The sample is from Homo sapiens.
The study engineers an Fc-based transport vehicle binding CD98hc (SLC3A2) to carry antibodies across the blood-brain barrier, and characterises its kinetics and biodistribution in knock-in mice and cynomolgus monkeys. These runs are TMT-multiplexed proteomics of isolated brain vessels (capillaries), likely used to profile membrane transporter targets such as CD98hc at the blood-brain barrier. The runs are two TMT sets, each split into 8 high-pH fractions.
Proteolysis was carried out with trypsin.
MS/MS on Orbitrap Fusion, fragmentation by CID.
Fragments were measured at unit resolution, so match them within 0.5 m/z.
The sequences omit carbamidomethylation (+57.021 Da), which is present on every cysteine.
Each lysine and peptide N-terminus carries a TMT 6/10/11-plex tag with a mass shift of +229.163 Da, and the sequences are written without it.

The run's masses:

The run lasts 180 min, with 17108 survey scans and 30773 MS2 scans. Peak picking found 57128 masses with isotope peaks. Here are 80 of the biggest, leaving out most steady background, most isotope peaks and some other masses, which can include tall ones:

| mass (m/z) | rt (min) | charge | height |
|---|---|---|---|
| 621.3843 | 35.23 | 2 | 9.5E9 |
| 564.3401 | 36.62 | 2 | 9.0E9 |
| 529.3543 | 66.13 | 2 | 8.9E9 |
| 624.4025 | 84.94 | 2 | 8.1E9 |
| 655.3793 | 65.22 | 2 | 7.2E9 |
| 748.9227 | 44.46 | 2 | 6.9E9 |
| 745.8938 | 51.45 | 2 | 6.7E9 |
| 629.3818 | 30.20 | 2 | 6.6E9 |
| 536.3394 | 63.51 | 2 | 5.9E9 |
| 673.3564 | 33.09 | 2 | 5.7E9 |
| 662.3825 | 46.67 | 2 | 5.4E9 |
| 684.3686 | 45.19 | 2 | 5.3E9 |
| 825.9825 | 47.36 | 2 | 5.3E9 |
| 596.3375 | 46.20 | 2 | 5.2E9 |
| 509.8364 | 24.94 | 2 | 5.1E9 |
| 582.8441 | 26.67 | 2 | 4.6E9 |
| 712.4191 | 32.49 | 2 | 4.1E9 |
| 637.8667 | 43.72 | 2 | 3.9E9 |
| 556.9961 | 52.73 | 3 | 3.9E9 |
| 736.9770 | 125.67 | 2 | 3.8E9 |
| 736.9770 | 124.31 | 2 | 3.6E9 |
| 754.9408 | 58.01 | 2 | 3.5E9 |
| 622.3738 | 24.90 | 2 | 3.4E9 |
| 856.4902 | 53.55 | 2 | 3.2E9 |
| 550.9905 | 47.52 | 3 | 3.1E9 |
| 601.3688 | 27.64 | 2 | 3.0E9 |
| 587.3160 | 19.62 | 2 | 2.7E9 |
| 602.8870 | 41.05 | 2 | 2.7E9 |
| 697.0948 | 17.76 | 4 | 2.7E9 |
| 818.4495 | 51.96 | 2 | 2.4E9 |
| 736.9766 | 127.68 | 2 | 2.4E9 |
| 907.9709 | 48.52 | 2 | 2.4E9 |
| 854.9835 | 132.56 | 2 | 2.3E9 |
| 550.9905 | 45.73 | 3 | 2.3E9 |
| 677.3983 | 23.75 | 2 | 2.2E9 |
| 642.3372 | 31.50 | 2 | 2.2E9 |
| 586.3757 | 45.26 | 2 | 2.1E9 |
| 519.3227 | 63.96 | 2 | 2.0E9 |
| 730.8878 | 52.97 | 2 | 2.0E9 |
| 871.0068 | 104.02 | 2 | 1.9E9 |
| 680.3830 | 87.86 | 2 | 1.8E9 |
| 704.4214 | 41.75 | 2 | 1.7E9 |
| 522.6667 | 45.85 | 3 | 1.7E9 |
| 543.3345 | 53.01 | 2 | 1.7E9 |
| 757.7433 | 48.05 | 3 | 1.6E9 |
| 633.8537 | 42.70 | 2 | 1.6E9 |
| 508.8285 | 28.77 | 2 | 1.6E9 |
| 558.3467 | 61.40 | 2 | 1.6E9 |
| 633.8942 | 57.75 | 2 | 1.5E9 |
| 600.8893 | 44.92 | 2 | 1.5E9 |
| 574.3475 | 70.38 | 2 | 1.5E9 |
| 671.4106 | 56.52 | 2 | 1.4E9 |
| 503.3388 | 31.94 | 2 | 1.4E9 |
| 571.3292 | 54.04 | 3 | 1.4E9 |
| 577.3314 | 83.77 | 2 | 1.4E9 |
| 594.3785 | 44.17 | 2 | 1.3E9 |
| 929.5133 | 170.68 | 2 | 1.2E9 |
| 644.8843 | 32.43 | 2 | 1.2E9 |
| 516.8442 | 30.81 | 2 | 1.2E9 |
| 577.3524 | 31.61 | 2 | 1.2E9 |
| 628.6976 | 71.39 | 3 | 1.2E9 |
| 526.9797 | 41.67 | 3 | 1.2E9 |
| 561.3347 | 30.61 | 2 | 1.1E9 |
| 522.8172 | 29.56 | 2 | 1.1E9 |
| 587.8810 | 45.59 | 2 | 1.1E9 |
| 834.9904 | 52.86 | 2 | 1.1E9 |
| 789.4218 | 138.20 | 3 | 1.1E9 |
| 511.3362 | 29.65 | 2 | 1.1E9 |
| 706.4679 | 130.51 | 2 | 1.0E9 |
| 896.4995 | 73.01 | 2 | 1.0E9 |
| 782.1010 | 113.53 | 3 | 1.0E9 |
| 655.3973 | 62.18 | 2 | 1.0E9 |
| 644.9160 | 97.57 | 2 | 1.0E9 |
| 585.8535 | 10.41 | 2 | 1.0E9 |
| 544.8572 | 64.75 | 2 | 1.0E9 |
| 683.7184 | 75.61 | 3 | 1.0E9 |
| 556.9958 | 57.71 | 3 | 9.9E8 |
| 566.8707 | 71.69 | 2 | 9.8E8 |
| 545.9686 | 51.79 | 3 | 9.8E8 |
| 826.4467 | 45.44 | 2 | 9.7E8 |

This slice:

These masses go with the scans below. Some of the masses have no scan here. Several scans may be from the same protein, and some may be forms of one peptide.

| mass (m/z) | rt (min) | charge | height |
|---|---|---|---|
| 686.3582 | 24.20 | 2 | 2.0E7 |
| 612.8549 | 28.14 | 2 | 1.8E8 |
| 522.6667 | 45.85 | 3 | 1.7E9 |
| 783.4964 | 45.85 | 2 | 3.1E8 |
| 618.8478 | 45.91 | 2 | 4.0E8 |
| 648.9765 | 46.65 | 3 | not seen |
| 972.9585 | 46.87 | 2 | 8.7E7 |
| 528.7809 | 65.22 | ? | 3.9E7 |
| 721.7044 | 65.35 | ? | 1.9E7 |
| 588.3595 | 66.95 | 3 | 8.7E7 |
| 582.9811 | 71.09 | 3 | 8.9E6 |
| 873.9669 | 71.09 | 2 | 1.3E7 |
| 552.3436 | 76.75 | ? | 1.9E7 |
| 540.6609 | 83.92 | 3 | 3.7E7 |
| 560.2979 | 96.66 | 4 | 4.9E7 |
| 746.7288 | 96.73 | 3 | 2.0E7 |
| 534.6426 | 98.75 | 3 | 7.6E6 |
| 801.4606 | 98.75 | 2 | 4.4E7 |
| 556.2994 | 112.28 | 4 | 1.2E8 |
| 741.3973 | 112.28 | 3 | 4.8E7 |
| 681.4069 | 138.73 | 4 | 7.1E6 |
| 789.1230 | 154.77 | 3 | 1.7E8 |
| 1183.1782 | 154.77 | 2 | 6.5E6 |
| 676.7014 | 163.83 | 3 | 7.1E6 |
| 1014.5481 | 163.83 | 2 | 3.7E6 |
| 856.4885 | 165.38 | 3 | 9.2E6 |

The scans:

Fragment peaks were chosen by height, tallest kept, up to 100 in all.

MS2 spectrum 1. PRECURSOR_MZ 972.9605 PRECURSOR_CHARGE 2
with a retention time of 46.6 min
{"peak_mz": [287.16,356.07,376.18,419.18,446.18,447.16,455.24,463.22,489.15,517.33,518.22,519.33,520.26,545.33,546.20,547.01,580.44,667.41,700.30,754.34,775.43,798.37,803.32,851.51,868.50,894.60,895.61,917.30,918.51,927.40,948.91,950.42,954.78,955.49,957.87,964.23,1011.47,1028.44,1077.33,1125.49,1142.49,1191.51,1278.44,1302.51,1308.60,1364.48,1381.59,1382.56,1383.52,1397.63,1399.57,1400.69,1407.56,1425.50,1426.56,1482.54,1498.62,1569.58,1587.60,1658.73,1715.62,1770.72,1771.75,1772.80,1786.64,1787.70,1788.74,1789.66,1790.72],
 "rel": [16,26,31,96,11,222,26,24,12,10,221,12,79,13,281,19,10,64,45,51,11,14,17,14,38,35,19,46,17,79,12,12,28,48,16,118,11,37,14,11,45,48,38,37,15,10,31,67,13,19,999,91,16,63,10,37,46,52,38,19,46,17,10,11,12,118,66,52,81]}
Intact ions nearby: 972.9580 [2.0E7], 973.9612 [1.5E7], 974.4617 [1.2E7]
Candidate: GCVPCNCNSFGSK
Conf.: confident
Close rivals: none
Source protein: Laminin subunit alpha-2 (LAMA2, P24043)
Ions assigned: b1 287.16, y1 376.18, a2 419.18, b2 447.16, y2 463.22, a3 518.22, y3 520.26, b3 546.20, b3 iso1 547.01, y4 667.41, y10^2+ 700.30, y5 754.34, b5 803.32, y6 868.50, b6 917.30, precursor-H2O^2+ 964.23, y7 1028.44, y8 1142.49, b8 1191.51, b9 1278.44, y9 1302.51, y10-H2O 1381.59, y10-NH3 1382.56, y10-NH3 iso1 1383.52, y10 1399.57, y10 iso1 1400.69, b10-H2O 1407.56, b10 1425.50, b10 iso1 1426.56, b11 1482.54, y11 1498.62, b12 1569.58

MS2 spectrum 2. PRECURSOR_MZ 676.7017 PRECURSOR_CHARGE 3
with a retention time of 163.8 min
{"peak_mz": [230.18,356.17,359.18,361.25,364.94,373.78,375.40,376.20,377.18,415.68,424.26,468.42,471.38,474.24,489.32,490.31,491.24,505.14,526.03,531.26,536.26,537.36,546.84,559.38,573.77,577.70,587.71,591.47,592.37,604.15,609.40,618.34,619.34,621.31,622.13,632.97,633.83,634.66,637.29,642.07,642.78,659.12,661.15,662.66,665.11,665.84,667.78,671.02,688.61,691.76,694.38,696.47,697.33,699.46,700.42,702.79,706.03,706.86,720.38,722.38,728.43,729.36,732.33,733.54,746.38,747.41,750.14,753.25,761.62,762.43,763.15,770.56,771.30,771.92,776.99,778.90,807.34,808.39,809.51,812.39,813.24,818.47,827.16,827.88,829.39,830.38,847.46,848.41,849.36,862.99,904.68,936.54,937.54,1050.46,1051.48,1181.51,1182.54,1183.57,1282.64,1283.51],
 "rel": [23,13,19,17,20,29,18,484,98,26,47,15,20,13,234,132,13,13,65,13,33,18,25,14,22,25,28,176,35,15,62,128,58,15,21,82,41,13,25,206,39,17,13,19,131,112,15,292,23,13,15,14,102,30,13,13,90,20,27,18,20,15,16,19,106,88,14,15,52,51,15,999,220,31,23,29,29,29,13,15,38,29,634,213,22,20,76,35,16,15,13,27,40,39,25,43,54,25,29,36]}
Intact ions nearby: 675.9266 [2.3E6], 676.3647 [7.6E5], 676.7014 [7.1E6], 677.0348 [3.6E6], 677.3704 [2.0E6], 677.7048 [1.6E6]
Candidate: MLYGLENMTQELK
Conf.: confident
Close rivals: none
Source protein: Laminin subunit alpha-2 (LAMA2, P24043)
Ions assigned: y4^2+ 373.78, y1 376.20, y1 iso1 377.18, y5^2+ 424.26, y2 489.32, y7^2+ 546.84, b8^2+ 591.47, a3 609.40, y3 618.34, b9-H2O^2+ 632.97, b3 637.29, b9^2+ 642.07, precursor-H2O^3+ 671.02, b10-H2O^2+ or b10-NH3^2+ 697.33, b10^2+ 706.03, y4-H2O 728.43, y4 746.38, b11^2+ 770.56, b5 807.34, b12^2+ 827.16, y5-H2O 829.39, y5 847.46, y5 iso1 848.41, b6 936.54, b7 1050.46, b7 iso1 1051.48, b8 1181.51, b9 1282.64

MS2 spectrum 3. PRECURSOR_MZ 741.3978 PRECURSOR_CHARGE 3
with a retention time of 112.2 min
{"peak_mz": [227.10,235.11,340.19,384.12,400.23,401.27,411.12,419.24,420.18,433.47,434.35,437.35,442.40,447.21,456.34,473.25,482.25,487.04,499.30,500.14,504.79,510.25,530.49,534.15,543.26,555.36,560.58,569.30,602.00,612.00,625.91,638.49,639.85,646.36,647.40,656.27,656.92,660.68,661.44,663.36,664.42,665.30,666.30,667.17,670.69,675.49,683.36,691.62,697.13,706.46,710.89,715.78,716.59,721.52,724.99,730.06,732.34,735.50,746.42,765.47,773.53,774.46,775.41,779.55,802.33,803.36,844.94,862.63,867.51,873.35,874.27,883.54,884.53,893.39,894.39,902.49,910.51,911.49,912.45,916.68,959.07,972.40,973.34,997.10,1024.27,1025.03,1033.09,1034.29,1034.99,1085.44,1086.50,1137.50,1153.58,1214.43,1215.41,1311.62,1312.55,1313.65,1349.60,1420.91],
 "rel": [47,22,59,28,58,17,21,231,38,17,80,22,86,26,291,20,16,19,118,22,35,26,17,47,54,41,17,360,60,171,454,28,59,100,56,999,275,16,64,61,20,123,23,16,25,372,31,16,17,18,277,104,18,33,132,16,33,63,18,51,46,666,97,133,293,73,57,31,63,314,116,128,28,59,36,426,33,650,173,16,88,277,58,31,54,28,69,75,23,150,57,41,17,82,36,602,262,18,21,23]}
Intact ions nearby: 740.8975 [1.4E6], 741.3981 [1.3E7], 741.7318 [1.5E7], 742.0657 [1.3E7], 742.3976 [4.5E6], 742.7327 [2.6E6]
Candidate: GIVFQHPEIVAHMDLMR
Conf.: confident
Close rivals: none
Source protein: Laminin subunit alpha-2 (LAMA2, P24043)
Ions assigned: b2 400.23, y3 419.24, y3 iso1 420.18, b6^2+ 456.34, b3 499.30, b3 iso1 500.14, b7^2+ 504.79, y9^2+ 543.26, b8^2+ 569.30, b9^2+ 625.91, b4 646.36, b4 iso1 647.40, y11^2+ 656.27, y5 665.30, y5 iso1 666.30, b10^2+ 675.49, b11^2+ 710.89, y12-H2O^2+ 715.78, y12^2+ 724.99, b5 774.46, b5 iso1 775.41, b12^2+ 779.55, y6 802.33, y6 iso1 803.36, b13^2+ 844.94, y14^2+ 862.63, y7 873.35, y7 iso1 874.27, a6 883.54, b14^2+ 902.49, b6 911.49, b6 iso1 912.45, b15^2+ 959.07, y8 972.40, y8 iso1 973.34, y9 1085.44, y9 iso1 1086.50, b8 1137.50, y10 1214.43, y10 iso1 1215.41, y11 1311.62, y11 iso1 1312.55, b10 1349.60, b11 1420.91

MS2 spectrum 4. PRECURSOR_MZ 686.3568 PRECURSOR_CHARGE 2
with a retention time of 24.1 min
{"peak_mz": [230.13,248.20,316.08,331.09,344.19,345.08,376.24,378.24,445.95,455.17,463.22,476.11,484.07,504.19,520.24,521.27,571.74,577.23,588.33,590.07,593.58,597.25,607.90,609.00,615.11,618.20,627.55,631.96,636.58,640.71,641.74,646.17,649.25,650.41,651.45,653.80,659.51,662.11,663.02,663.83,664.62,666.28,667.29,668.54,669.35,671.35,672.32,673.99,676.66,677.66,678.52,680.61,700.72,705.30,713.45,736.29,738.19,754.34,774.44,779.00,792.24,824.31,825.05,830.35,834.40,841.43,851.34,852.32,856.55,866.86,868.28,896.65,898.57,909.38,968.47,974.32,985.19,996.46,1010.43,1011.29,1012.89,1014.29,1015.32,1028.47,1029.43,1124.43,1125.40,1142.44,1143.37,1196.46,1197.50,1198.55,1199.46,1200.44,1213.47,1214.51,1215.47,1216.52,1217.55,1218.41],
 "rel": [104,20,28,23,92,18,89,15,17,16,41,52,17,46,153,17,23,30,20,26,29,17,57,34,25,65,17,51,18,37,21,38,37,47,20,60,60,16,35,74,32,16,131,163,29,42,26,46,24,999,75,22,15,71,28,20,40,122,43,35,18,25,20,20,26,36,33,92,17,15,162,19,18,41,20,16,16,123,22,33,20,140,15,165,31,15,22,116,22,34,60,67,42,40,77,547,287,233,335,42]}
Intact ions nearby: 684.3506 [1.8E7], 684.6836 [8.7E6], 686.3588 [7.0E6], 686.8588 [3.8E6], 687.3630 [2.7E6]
Compared with scan 1, this peptide measures about 573.21 Da lighter. The peaks in common include that scan's y1, y2, y3, y4, y5, y6 and y7. Moved by the same mass: scan 1's b6 to 344.19 (b1 here), b8 to 618.20 (b3 here), b9 to 705.30 (b4 here), b10 to 852.32 (b5 here), b11 to 909.38 (b6 here).
Candidate: NCNSFGSK
Conf.: confident
Close rivals: none
Source protein: Laminin subunit alpha-2 (LAMA2, P24043)
Ions assigned: a1 316.08, b1 344.19, y1 376.24, y2 463.22, a2 476.11, b2 504.19, y3 520.24, y3 iso1 521.27, b3 618.20, y4-H2O 649.25, y4 667.29, precursor-H2O^2+ 677.66, b4 705.30, y5 754.34, a5 824.31, b5-H2O 834.40, y6-NH3 851.34, b5 852.32, y6 868.28, b6 909.38, b7 996.46, y7-H2O 1010.43, y7 1028.47, y7 iso1 1029.43

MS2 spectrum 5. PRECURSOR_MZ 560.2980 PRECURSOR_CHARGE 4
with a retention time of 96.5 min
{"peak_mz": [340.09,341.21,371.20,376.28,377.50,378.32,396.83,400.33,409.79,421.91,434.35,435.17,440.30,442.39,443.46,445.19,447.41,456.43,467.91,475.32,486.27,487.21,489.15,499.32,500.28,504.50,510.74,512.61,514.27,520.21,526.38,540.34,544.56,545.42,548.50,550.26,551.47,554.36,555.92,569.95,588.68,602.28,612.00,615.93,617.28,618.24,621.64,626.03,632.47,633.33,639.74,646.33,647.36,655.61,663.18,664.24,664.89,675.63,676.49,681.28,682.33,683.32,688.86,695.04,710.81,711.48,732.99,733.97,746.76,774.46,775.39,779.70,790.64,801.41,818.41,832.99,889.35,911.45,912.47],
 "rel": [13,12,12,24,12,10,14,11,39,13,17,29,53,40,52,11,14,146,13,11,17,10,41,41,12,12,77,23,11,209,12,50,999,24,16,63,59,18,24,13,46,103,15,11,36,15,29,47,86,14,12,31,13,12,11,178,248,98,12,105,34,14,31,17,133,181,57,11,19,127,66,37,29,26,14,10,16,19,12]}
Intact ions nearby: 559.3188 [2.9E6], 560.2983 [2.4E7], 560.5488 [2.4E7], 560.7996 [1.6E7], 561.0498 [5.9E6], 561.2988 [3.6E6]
Relative to scan 3, this peptide measures about 15.99 Da heavier. Shared peaks include that scan's b3, b4, b5, b6^2+, b9^2+, b10^2+ and b11^2+. Moved by the same mass, divided by the ion's charge: that scan's y3 to 435.17, y5 to 681.28, y12^2+ to 732.99.
Candidate: GIVFQHPEIVAHMDLM(+15.99)R
Conf.: probable
Close rivals: none
Source protein: Laminin subunit alpha-2 (LAMA2, P24043)
Ions assigned: y3 435.17, b6^2+ 456.43, b3 499.32, b3 iso1 500.28, b12^3+ 520.21, y4 550.26, b14^3+ 602.28, b9^2+ 626.03, b4 646.33, b4 iso1 647.36, y11^2+ or y5-NH3 664.24, b10^2+ 675.63, y5 681.28, y5 iso1 682.33, b11^2+ 710.81, y12^2+ 732.99, b5 774.46, b5 iso1 775.39

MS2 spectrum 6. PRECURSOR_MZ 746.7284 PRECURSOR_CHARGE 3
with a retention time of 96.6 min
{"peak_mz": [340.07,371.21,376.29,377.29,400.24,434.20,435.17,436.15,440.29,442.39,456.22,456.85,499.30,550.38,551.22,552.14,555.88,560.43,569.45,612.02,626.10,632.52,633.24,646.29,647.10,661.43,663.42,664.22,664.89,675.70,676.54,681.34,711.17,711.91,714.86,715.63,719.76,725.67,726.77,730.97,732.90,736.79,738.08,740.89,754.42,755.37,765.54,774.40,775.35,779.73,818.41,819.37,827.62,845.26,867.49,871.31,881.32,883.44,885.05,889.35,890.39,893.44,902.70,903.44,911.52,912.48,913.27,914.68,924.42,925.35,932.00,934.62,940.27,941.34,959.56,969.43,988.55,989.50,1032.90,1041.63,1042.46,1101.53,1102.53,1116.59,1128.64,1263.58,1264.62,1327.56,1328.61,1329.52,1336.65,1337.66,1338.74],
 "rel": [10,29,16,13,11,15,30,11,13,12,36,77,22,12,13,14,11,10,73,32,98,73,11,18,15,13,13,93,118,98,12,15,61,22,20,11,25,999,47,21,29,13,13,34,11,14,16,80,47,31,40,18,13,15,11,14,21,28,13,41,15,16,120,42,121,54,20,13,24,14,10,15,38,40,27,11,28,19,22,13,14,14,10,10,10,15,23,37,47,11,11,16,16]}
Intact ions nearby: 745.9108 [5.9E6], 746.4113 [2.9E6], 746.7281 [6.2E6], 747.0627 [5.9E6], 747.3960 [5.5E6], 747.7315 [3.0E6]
The same neutral mass as scan 5, at another charge and at about the same time. Shared peaks include that scan's b3, b5, b6^2+, b9^2+, b10^2+, y3 and y12^2+.
Candidate: GIVFQHPEIVAHMDLM(+15.99)R
Conf.: confident
Close rivals: none
Source protein: Laminin subunit alpha-2 (LAMA2, P24043)
Ions assigned: y3 435.17, y3 iso1 436.15, b6^2+ 456.22, b3 499.30, b8^2+ 569.45, b9^2+ 626.10, y5-NH3 or y11^2+ 664.22, b10^2+ 675.70, y12^2+ 732.90, b5 774.40, b5 iso1 775.35, y6 818.41, y6 iso1 819.37, y7 889.35, y7 iso1 890.39, b14^2+ 902.70, b6 911.52, b6 iso1 912.48, y8 988.55, y8 iso1 989.50, y11 1327.56

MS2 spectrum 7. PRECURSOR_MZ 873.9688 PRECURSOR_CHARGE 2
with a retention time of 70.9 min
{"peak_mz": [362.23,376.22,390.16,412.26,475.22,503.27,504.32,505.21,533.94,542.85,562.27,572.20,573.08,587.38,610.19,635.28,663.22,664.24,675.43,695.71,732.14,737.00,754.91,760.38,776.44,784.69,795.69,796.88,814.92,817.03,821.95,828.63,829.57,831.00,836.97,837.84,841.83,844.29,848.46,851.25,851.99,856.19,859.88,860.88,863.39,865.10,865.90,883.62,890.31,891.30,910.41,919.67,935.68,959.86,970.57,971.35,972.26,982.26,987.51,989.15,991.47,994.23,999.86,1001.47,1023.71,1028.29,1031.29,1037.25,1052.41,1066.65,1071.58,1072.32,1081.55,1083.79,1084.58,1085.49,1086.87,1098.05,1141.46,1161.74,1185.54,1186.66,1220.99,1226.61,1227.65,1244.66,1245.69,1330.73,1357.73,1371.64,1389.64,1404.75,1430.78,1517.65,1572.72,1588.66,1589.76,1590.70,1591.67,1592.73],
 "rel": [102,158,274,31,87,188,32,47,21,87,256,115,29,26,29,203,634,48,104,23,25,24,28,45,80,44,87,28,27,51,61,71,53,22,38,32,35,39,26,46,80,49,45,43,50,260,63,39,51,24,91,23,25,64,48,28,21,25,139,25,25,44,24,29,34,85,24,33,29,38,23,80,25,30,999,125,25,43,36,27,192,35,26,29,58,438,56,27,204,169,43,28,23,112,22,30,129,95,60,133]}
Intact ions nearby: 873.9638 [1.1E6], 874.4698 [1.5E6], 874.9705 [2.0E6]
Candidate: CICPPNTIGEK
Conf.: confident
Close rivals: none
Source protein: Laminin subunit alpha-2 (LAMA2, P24043)
Ions assigned: a1 362.23, y1 376.22, b1 390.16, a2 475.22, b2 503.27, b2 iso1 504.32, y2 505.21, y8^2+ 542.85, y3 562.27, a3 635.28, b3 663.22, b3 iso1 664.24, y4 675.43, b4 760.38, y5 776.44, precursor-H2O^2+ 865.10, y7-NH3 970.57, y7 987.51, y8-H2O 1066.65, y8 1084.58, y8 iso1 1085.49, b8 1185.54, b8 iso1 1186.66, y9-H2O 1226.61, y9-NH3 1227.65, y9 1244.66, y9 iso1 1245.69, y10 1357.73, b10 1371.64

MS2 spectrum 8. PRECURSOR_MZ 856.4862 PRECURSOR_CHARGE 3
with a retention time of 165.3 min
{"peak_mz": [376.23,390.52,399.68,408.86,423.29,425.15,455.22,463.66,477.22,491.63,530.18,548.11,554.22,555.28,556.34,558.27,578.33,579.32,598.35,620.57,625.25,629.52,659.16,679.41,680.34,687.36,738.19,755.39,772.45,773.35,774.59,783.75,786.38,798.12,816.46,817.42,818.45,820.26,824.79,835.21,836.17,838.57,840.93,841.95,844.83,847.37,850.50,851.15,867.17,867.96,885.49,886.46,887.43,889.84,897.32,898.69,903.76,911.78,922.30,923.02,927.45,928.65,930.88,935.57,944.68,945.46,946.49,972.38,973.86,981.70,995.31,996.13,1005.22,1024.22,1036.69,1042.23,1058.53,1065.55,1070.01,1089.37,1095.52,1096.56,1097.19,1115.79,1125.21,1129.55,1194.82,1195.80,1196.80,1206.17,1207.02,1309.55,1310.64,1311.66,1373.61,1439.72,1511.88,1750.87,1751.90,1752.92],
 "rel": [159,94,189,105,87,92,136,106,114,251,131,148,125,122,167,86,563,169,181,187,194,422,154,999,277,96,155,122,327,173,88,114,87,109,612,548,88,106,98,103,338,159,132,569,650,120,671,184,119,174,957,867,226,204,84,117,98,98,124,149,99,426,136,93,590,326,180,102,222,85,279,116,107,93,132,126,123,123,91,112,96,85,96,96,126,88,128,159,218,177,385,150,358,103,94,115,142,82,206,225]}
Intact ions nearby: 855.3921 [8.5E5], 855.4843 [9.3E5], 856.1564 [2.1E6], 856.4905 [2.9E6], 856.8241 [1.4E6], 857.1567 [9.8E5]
Candidate: AEQTILPLVDEALQ(+0.98)HTTTK
Conf.: confident
Close rivals: none
Source protein: Laminin subunit alpha-2 (LAMA2, P24043)
Ions assigned: y1 376.23, y5^2+ 408.86, y2 477.22, b3 558.27, y3 578.33, y3 iso1 579.32, b9^2+ 598.35, y9^2+ 629.52, y4 679.41, y4 iso1 680.34, y10^2+ 687.36, b12^2+ or b5-NH3 755.39, b5 772.45, b5 iso1 773.35, y5 816.46, y13^2+ 841.95, precursor-H2O^3+ 850.50, b6 885.49, y14^2+ 898.69, y6-H2O 927.45, y7 1058.53, y8 1129.55, b9 1194.82, y10 1373.61, b14 1751.90, b14 iso1 1752.92

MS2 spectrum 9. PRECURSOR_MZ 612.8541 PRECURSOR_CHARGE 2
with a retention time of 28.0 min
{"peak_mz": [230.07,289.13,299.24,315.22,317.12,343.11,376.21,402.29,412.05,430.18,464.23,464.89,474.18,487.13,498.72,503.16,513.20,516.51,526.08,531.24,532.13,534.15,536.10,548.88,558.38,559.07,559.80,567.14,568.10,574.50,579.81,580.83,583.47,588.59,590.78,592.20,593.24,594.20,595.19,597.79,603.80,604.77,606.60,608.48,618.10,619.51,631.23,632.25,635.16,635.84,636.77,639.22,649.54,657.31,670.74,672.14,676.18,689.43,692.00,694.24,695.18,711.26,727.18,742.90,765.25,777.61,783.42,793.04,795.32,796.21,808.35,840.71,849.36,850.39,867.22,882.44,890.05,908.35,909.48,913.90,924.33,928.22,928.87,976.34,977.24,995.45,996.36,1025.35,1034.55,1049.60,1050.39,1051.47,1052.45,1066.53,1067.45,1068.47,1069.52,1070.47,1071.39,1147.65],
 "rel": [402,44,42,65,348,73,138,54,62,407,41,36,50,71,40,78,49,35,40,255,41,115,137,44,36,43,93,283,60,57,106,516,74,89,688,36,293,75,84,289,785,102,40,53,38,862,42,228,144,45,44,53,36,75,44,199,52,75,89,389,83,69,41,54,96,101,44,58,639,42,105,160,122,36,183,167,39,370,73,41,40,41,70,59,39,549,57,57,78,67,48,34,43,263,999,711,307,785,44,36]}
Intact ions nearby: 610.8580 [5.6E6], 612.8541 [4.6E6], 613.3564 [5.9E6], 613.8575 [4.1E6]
Candidate: SITTGCK
Conf.: confident
Close rivals: none
Source protein: Laminin subunit alpha-2 (LAMA2, P24043)
Ions assigned: a1 289.13, b1 317.12, y1 376.21, a2 402.29, b2 430.18, a3 503.16, b3-H2O 513.20, b3 531.24, b3 iso1 532.13, y2 536.10, y3 593.24, y3 iso1 594.20, precursor-H2O^2+ 603.80, b4 632.25, y4-H2O 676.18, b5 689.43, y4 694.24, y4 iso1 695.18, y5 795.32, y5 iso1 796.21, b6 849.36, b6 iso1 850.39, y6 908.35, y6 iso1 909.48

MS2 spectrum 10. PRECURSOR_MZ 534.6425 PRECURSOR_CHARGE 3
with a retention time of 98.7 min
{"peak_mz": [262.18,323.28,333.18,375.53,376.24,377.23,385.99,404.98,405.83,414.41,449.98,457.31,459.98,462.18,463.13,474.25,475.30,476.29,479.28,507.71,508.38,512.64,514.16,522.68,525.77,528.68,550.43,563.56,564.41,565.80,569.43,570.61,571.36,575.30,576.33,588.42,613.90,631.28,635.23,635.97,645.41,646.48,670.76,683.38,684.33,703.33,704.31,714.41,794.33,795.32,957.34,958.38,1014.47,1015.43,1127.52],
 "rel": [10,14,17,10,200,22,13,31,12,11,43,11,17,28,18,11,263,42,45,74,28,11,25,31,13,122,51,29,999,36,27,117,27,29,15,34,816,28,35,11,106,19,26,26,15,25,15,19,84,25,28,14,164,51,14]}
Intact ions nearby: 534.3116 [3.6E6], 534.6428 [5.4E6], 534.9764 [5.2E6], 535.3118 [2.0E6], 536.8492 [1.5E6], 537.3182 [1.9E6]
Candidate: CALGYYGIVK
Conf.: confident
Close rivals: none
Source protein: Laminin subunit alpha-2 (LAMA2, P24043)
Ions assigned: y1 376.24, y1 iso1 377.23, y5^2+ 404.98, y2 475.30, y2 iso1 476.29, b6^2+ 479.28, b7^2+ 507.71, precursor-H2O^3+ 528.68, b8^2+ 564.41, y3 588.42, b9^2+ 613.90, b4 631.28, y4 645.41, y4 iso1 646.48, b5 794.33, b5 iso1 795.32, b6 957.34, b6 iso1 958.38, b7 1014.47, b7 iso1 1015.43, b8 1127.52

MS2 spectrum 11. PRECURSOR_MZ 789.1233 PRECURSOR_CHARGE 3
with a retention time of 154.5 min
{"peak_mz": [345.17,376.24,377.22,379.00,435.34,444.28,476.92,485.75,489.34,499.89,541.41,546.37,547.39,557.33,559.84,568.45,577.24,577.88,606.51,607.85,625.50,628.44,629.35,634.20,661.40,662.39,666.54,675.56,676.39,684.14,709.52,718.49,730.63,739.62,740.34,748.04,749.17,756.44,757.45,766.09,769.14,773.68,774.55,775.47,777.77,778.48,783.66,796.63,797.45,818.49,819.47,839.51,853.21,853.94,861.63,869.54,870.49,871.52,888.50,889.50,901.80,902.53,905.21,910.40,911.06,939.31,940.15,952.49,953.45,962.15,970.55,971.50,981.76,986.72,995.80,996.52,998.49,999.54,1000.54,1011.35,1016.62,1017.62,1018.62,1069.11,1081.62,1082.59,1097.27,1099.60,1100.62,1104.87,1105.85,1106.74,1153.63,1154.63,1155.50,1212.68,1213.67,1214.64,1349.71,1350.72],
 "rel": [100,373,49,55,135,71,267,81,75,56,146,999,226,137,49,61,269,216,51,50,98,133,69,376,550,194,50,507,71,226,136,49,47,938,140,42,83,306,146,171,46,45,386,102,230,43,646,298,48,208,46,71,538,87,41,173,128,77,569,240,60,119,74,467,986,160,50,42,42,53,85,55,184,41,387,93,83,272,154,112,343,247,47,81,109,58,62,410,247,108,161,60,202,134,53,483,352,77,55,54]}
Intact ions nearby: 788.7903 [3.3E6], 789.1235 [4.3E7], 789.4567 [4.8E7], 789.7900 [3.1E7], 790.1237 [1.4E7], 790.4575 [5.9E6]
Candidate: DVLAQITELHQNLDGLK
Conf.: confident
Close rivals: none
Source protein: Laminin subunit alpha-2 (LAMA2, P24043)
Ions assigned: b1 345.17, y1 376.24, y1 iso1 377.22, b2 444.28, y2 489.34, b8-H2O^2+ 541.41, y3 546.37, y3 iso1 547.39, b3 557.33, y8^2+ 577.24, b4 628.44, b4 iso1 629.35, y9^2+ 634.20, y4 661.40, y4 iso1 662.39, b10^2+ 675.56, b11^2+ 739.62, y11^2+ 749.17, b5 756.44, y5 774.55, y5 iso1 775.47, b12^2+ or y12-H2O^2+ 796.63, b13^2+ 853.21, b6 or y13^2+ 869.54, y6 888.50, y6 iso1 889.50, y14^2+ 905.21, b14^2+ 910.40, b15^2+ 939.31, b7 970.55, b7 iso1 971.50, b16^2+ 995.80, y7-NH3 999.54, y7-NH3 iso1 1000.54, y16^2+ 1011.35, y7 1016.62, y7 iso1 1017.62, b8-H2O 1081.62, b8 1099.60, b8 iso1 1100.62, y8 1153.63, y8 iso1 1154.63, b9 1212.68, b9 iso1 1213.67, b10 1349.71, b10 iso1 1350.72

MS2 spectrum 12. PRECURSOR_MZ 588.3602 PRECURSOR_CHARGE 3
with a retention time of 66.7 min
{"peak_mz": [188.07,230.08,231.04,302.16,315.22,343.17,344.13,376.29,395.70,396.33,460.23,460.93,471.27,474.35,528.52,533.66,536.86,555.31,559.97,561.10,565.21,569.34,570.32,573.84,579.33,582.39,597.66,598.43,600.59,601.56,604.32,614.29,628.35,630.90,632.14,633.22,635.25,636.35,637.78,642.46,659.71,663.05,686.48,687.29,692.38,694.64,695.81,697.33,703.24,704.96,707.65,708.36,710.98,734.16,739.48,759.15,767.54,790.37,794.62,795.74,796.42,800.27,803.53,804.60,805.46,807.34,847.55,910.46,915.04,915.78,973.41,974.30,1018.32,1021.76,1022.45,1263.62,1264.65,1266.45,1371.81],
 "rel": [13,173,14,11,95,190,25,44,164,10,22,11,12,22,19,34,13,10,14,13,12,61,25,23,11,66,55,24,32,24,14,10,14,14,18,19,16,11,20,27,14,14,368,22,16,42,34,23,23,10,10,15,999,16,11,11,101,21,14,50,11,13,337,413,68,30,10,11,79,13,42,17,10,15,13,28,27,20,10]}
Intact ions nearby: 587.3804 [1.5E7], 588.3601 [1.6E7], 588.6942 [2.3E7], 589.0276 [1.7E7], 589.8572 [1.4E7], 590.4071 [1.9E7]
Candidate: LPEQFEGKK
Conf.: confident
Close rivals: none
Source protein: Laminin subunit alpha-2 (LAMA2, P24043)
Ions assigned: a1 315.22, b1 343.17, y1 376.29, y3^2+ 395.70, y4^2+ 460.23, y8^3+ 474.35, y5^2+ 533.66, b3 569.34, b3 iso1 570.32, precursor-H2O^3+ 582.39, b8^2+ 694.64, b4 697.33, y8^2+ 710.98, y3 790.37, b6 973.41, b6 iso1 974.30

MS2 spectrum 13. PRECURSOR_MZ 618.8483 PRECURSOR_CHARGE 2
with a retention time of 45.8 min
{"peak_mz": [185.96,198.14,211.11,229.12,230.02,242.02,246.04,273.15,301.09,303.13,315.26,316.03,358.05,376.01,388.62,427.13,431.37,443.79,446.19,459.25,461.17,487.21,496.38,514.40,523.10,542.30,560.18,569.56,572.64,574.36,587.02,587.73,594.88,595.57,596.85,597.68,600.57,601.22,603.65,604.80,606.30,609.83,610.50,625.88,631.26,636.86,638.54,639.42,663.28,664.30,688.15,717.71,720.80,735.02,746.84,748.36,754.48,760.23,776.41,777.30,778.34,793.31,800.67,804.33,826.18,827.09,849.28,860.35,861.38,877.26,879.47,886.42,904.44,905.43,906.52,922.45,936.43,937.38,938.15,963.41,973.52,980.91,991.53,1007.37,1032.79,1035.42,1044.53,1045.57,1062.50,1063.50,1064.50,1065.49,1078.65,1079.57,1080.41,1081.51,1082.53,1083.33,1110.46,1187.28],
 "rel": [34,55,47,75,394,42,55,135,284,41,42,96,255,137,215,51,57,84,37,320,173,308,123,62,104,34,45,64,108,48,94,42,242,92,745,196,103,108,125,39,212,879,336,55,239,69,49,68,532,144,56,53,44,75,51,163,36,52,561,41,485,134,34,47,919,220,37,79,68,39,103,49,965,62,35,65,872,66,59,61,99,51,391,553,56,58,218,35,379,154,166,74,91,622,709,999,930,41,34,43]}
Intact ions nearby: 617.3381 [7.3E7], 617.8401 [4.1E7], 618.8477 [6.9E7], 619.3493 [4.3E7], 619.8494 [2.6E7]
Candidate: AGTFGLQSAR
Conf.: confident
Close rivals: none
Source protein: Laminin subunit alpha-2 (LAMA2, P24043)
Ions assigned: y2-NH3 229.12, y2 246.04, a1 273.15, b1 301.09, y6^2+ or y3-NH3 316.03, b2 358.05, b3 459.25, y4 461.17, y5 574.36, b4 606.30, precursor-H2O^2+ 609.83, y6 631.26, b5 663.28, b5 iso1 664.30, a6 748.36, b6 776.41, b6 iso1 777.30, y7 778.34, y8 879.47, b7-H2O 886.42, b7 904.44, b7 iso1 905.43, y9 936.43, y9 iso1 937.38, b8-H2O 973.52, b8 991.53, b9-H2O 1044.53, b9 1062.50, b9 iso1 1063.50

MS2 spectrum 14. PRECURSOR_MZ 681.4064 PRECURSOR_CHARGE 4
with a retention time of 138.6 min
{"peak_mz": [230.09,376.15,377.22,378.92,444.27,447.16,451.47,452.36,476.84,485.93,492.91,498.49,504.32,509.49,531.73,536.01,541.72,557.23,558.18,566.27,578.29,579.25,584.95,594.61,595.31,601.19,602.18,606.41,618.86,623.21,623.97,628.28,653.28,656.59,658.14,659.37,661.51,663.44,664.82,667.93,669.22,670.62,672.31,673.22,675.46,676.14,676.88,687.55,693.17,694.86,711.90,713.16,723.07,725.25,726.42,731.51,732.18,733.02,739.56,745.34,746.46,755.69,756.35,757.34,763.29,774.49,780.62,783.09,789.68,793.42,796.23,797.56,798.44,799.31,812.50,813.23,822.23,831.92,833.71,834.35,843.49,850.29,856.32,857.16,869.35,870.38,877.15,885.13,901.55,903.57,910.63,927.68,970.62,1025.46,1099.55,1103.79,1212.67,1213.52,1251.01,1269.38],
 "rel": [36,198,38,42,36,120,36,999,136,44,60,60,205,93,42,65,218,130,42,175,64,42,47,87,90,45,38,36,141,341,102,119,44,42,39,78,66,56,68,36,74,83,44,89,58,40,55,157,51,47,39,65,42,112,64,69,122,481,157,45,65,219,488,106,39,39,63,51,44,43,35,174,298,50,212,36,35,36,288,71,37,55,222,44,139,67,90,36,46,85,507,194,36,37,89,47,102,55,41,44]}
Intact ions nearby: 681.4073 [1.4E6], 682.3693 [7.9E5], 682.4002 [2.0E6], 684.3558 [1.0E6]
Relative to scan 11, the neutral mass is about 357.25 Da heavier. Shared peaks include scan 11's b5, b7, b8, b9, b10^2+, b11^2+, b14^2+ and y1. Shifted by that mass, divided by the ion's charge: that scan's y3 to 903.57 (y4 here), y8^2+ to 755.69 (y9^2+ here), y9^2+ to 812.50 (y10^2+ here), y11^2+ to 927.68 (y12^2+ here).
Candidate: DVLAQITELHQNLDGLKK
Conf.: confident
Close rivals: none
Source protein: Laminin subunit alpha-2 (LAMA2, P24043)
Ions assigned: y1 376.15, y1 iso1 377.22, b2 444.27, y4^2+ 452.36, y9^3+ 504.32, b3 557.23, b3 iso1 558.18, y6^2+ 566.27, y12^3+ 618.86, y7^2+ 623.21, b4 628.28, b10^2+ 675.46, y8^2+ 687.55, b11^2+ 739.56, y9^2+ 755.69, b5 756.35, b5 iso1 757.34, y10^2+ 812.50, b6 869.35, b6 iso1 870.38, y11^2+ 877.15, y4 903.57, b14^2+ 910.63, y12^2+ 927.68, b7 970.62, b8 1099.55, b9 1212.67, b9 iso1 1213.52

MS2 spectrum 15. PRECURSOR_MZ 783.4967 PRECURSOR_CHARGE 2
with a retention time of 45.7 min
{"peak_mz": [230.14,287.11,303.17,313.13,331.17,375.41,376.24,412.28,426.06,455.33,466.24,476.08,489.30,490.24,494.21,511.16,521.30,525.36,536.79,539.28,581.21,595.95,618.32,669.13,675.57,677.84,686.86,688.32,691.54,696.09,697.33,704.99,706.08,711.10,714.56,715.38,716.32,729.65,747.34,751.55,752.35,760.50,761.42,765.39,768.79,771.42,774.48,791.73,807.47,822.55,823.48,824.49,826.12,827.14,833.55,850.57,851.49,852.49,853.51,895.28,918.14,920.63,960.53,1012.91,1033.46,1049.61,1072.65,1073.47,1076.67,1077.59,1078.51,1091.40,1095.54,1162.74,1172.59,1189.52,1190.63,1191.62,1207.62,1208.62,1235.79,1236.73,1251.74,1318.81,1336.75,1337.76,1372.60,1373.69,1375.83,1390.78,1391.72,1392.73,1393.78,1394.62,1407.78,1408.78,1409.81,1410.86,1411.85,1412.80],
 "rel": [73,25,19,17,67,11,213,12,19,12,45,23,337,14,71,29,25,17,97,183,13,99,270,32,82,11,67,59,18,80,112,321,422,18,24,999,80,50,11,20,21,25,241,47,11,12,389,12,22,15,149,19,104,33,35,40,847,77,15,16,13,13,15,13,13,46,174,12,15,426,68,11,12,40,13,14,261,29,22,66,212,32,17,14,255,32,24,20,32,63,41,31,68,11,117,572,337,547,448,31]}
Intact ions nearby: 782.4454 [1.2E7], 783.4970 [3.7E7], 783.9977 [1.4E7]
Candidate: TYKPEIK
Conf.: confident
Close rivals: none
Source protein: Laminin subunit alpha-2 (LAMA2, P24043)
Ions assigned: b1 331.17, y1 376.24, a2 466.24, b2-H2O 476.08, y2 489.30, y2 iso1 490.24, b2 494.21, y5^2+ 536.79, b5^2+ 539.28, b6^2+ 595.95, y3 618.32, y4-H2O 697.33, y4 715.38, y4 iso1 716.32, precursor-H2O^2+ 774.48, a3 823.48, b3-H2O 833.55, b3 851.49, b3 iso1 852.49, a5 1049.61, y5 1072.65, y5 iso1 1073.47, b5 1077.59, b5 iso1 1078.51, a6 1162.74, b6 1190.63, b6 iso1 1191.62, y6 1235.79, y6 iso1 1236.73

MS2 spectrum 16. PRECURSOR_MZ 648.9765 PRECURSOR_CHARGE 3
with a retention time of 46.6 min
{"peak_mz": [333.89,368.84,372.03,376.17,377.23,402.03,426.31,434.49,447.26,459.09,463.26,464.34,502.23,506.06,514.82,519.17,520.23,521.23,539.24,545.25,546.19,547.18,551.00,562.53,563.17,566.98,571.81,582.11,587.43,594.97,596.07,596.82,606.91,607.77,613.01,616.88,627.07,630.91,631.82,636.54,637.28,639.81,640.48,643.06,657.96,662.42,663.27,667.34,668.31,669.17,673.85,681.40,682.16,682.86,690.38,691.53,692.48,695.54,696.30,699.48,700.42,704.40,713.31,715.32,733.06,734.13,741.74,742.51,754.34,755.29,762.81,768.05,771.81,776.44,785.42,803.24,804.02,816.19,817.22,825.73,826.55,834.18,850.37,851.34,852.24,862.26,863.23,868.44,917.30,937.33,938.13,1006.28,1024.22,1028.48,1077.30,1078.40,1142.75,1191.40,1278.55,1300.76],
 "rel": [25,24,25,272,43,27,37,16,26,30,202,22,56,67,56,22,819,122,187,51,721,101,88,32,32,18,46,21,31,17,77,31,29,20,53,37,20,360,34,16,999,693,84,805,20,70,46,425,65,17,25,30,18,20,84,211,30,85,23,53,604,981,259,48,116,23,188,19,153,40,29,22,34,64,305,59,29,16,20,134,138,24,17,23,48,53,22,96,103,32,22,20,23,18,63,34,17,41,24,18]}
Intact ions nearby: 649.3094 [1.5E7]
Same neutral mass as scan 1, at another charge and at about the same time. The peaks in common include scan 1's y1, y2, y3, y4, y5, y6, y7 and y10^2+.
Candidate: GCVPCNCNSFGSK
Conf.: confident
Close rivals: none
Source protein: Laminin subunit alpha-2 (LAMA2, P24043)
Ions assigned: y1 376.17, y1 iso1 377.23, b2 447.26, b6^2+ 459.09, y2 463.26, y2 iso1 464.34, y3-H2O 502.23, y7^2+ 514.82, y3 520.23, y3 iso1 521.23, b7^2+ 539.24, b3 546.19, b3 iso1 547.18, y8^2+ 571.81, b9-H2O^2+ 630.91, b9^2+ 639.81, precursor-H2O^3+ 643.06, y4 667.34, y4 iso1 668.31, y10^2+ 700.42, b10-H2O^2+ 704.40, b10^2+ 713.31, b11^2+ 741.74, y5 754.34, y5 iso1 755.29, b12^2+ 785.42, b5 803.24, y6 868.44, b6 917.30, y7 1028.48, b7 1077.30, b7 iso1 1078.40, b8 1191.40, b9 1278.55

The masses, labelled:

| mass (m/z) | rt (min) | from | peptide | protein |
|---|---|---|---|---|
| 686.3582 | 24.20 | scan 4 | NCNSFGSK | LAMA2 |
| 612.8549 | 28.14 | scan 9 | SITTGCK | LAMA2 |
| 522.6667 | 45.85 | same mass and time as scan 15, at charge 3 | TYKPEIK | LAMA2 |
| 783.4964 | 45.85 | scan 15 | TYKPEIK | LAMA2 |
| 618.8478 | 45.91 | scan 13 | AGTFGLQSAR | LAMA2 |
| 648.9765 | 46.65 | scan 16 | GCVPCNCNSFGSK | LAMA2 |
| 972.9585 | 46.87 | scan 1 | GCVPCNCNSFGSK | LAMA2 |
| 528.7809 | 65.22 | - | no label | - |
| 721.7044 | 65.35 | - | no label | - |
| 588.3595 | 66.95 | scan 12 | LPEQFEGKK | LAMA2 |
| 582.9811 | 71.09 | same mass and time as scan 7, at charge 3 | CICPPNTIGEK | LAMA2 |
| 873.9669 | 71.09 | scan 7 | CICPPNTIGEK | LAMA2 |
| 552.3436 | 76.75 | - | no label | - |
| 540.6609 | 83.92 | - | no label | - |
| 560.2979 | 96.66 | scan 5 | GIVFQHPEIVAHMDLM(+15.99)R | LAMA2 |
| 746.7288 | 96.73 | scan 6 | GIVFQHPEIVAHMDLM(+15.99)R | LAMA2 |
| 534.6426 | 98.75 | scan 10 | CALGYYGIVK | LAMA2 |
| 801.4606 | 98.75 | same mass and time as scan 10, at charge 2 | CALGYYGIVK | LAMA2 |
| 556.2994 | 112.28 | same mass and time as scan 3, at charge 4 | GIVFQHPEIVAHMDLMR | LAMA2 |
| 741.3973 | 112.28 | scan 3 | GIVFQHPEIVAHMDLMR | LAMA2 |
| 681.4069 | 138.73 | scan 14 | DVLAQITELHQNLDGLKK | LAMA2 |
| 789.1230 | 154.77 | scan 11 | DVLAQITELHQNLDGLK | LAMA2 |
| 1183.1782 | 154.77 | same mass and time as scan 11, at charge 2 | DVLAQITELHQNLDGLK | LAMA2 |
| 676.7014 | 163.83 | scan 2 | MLYGLENMTQELK | LAMA2 |
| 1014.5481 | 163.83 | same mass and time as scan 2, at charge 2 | MLYGLENMTQELK | LAMA2 |
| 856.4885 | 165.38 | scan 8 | AEQTILPLVDEALQ(+0.98)HTTTK | LAMA2 |

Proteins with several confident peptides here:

- Scans 1, 2, 3, 4, 5, 6, 7, 8, 9, 10, 11, 12, 13, 14, 15 and 16: 13 peptides of Laminin subunit alpha-2 (LAMA2, P24043). These scans cover residues 953-975, 1030-1040, 1052-1058, 1190-1225, 1237-1245, 1451-1460, 1608-1620, 2050-2067 and 2157-2163 of its 3122 residues.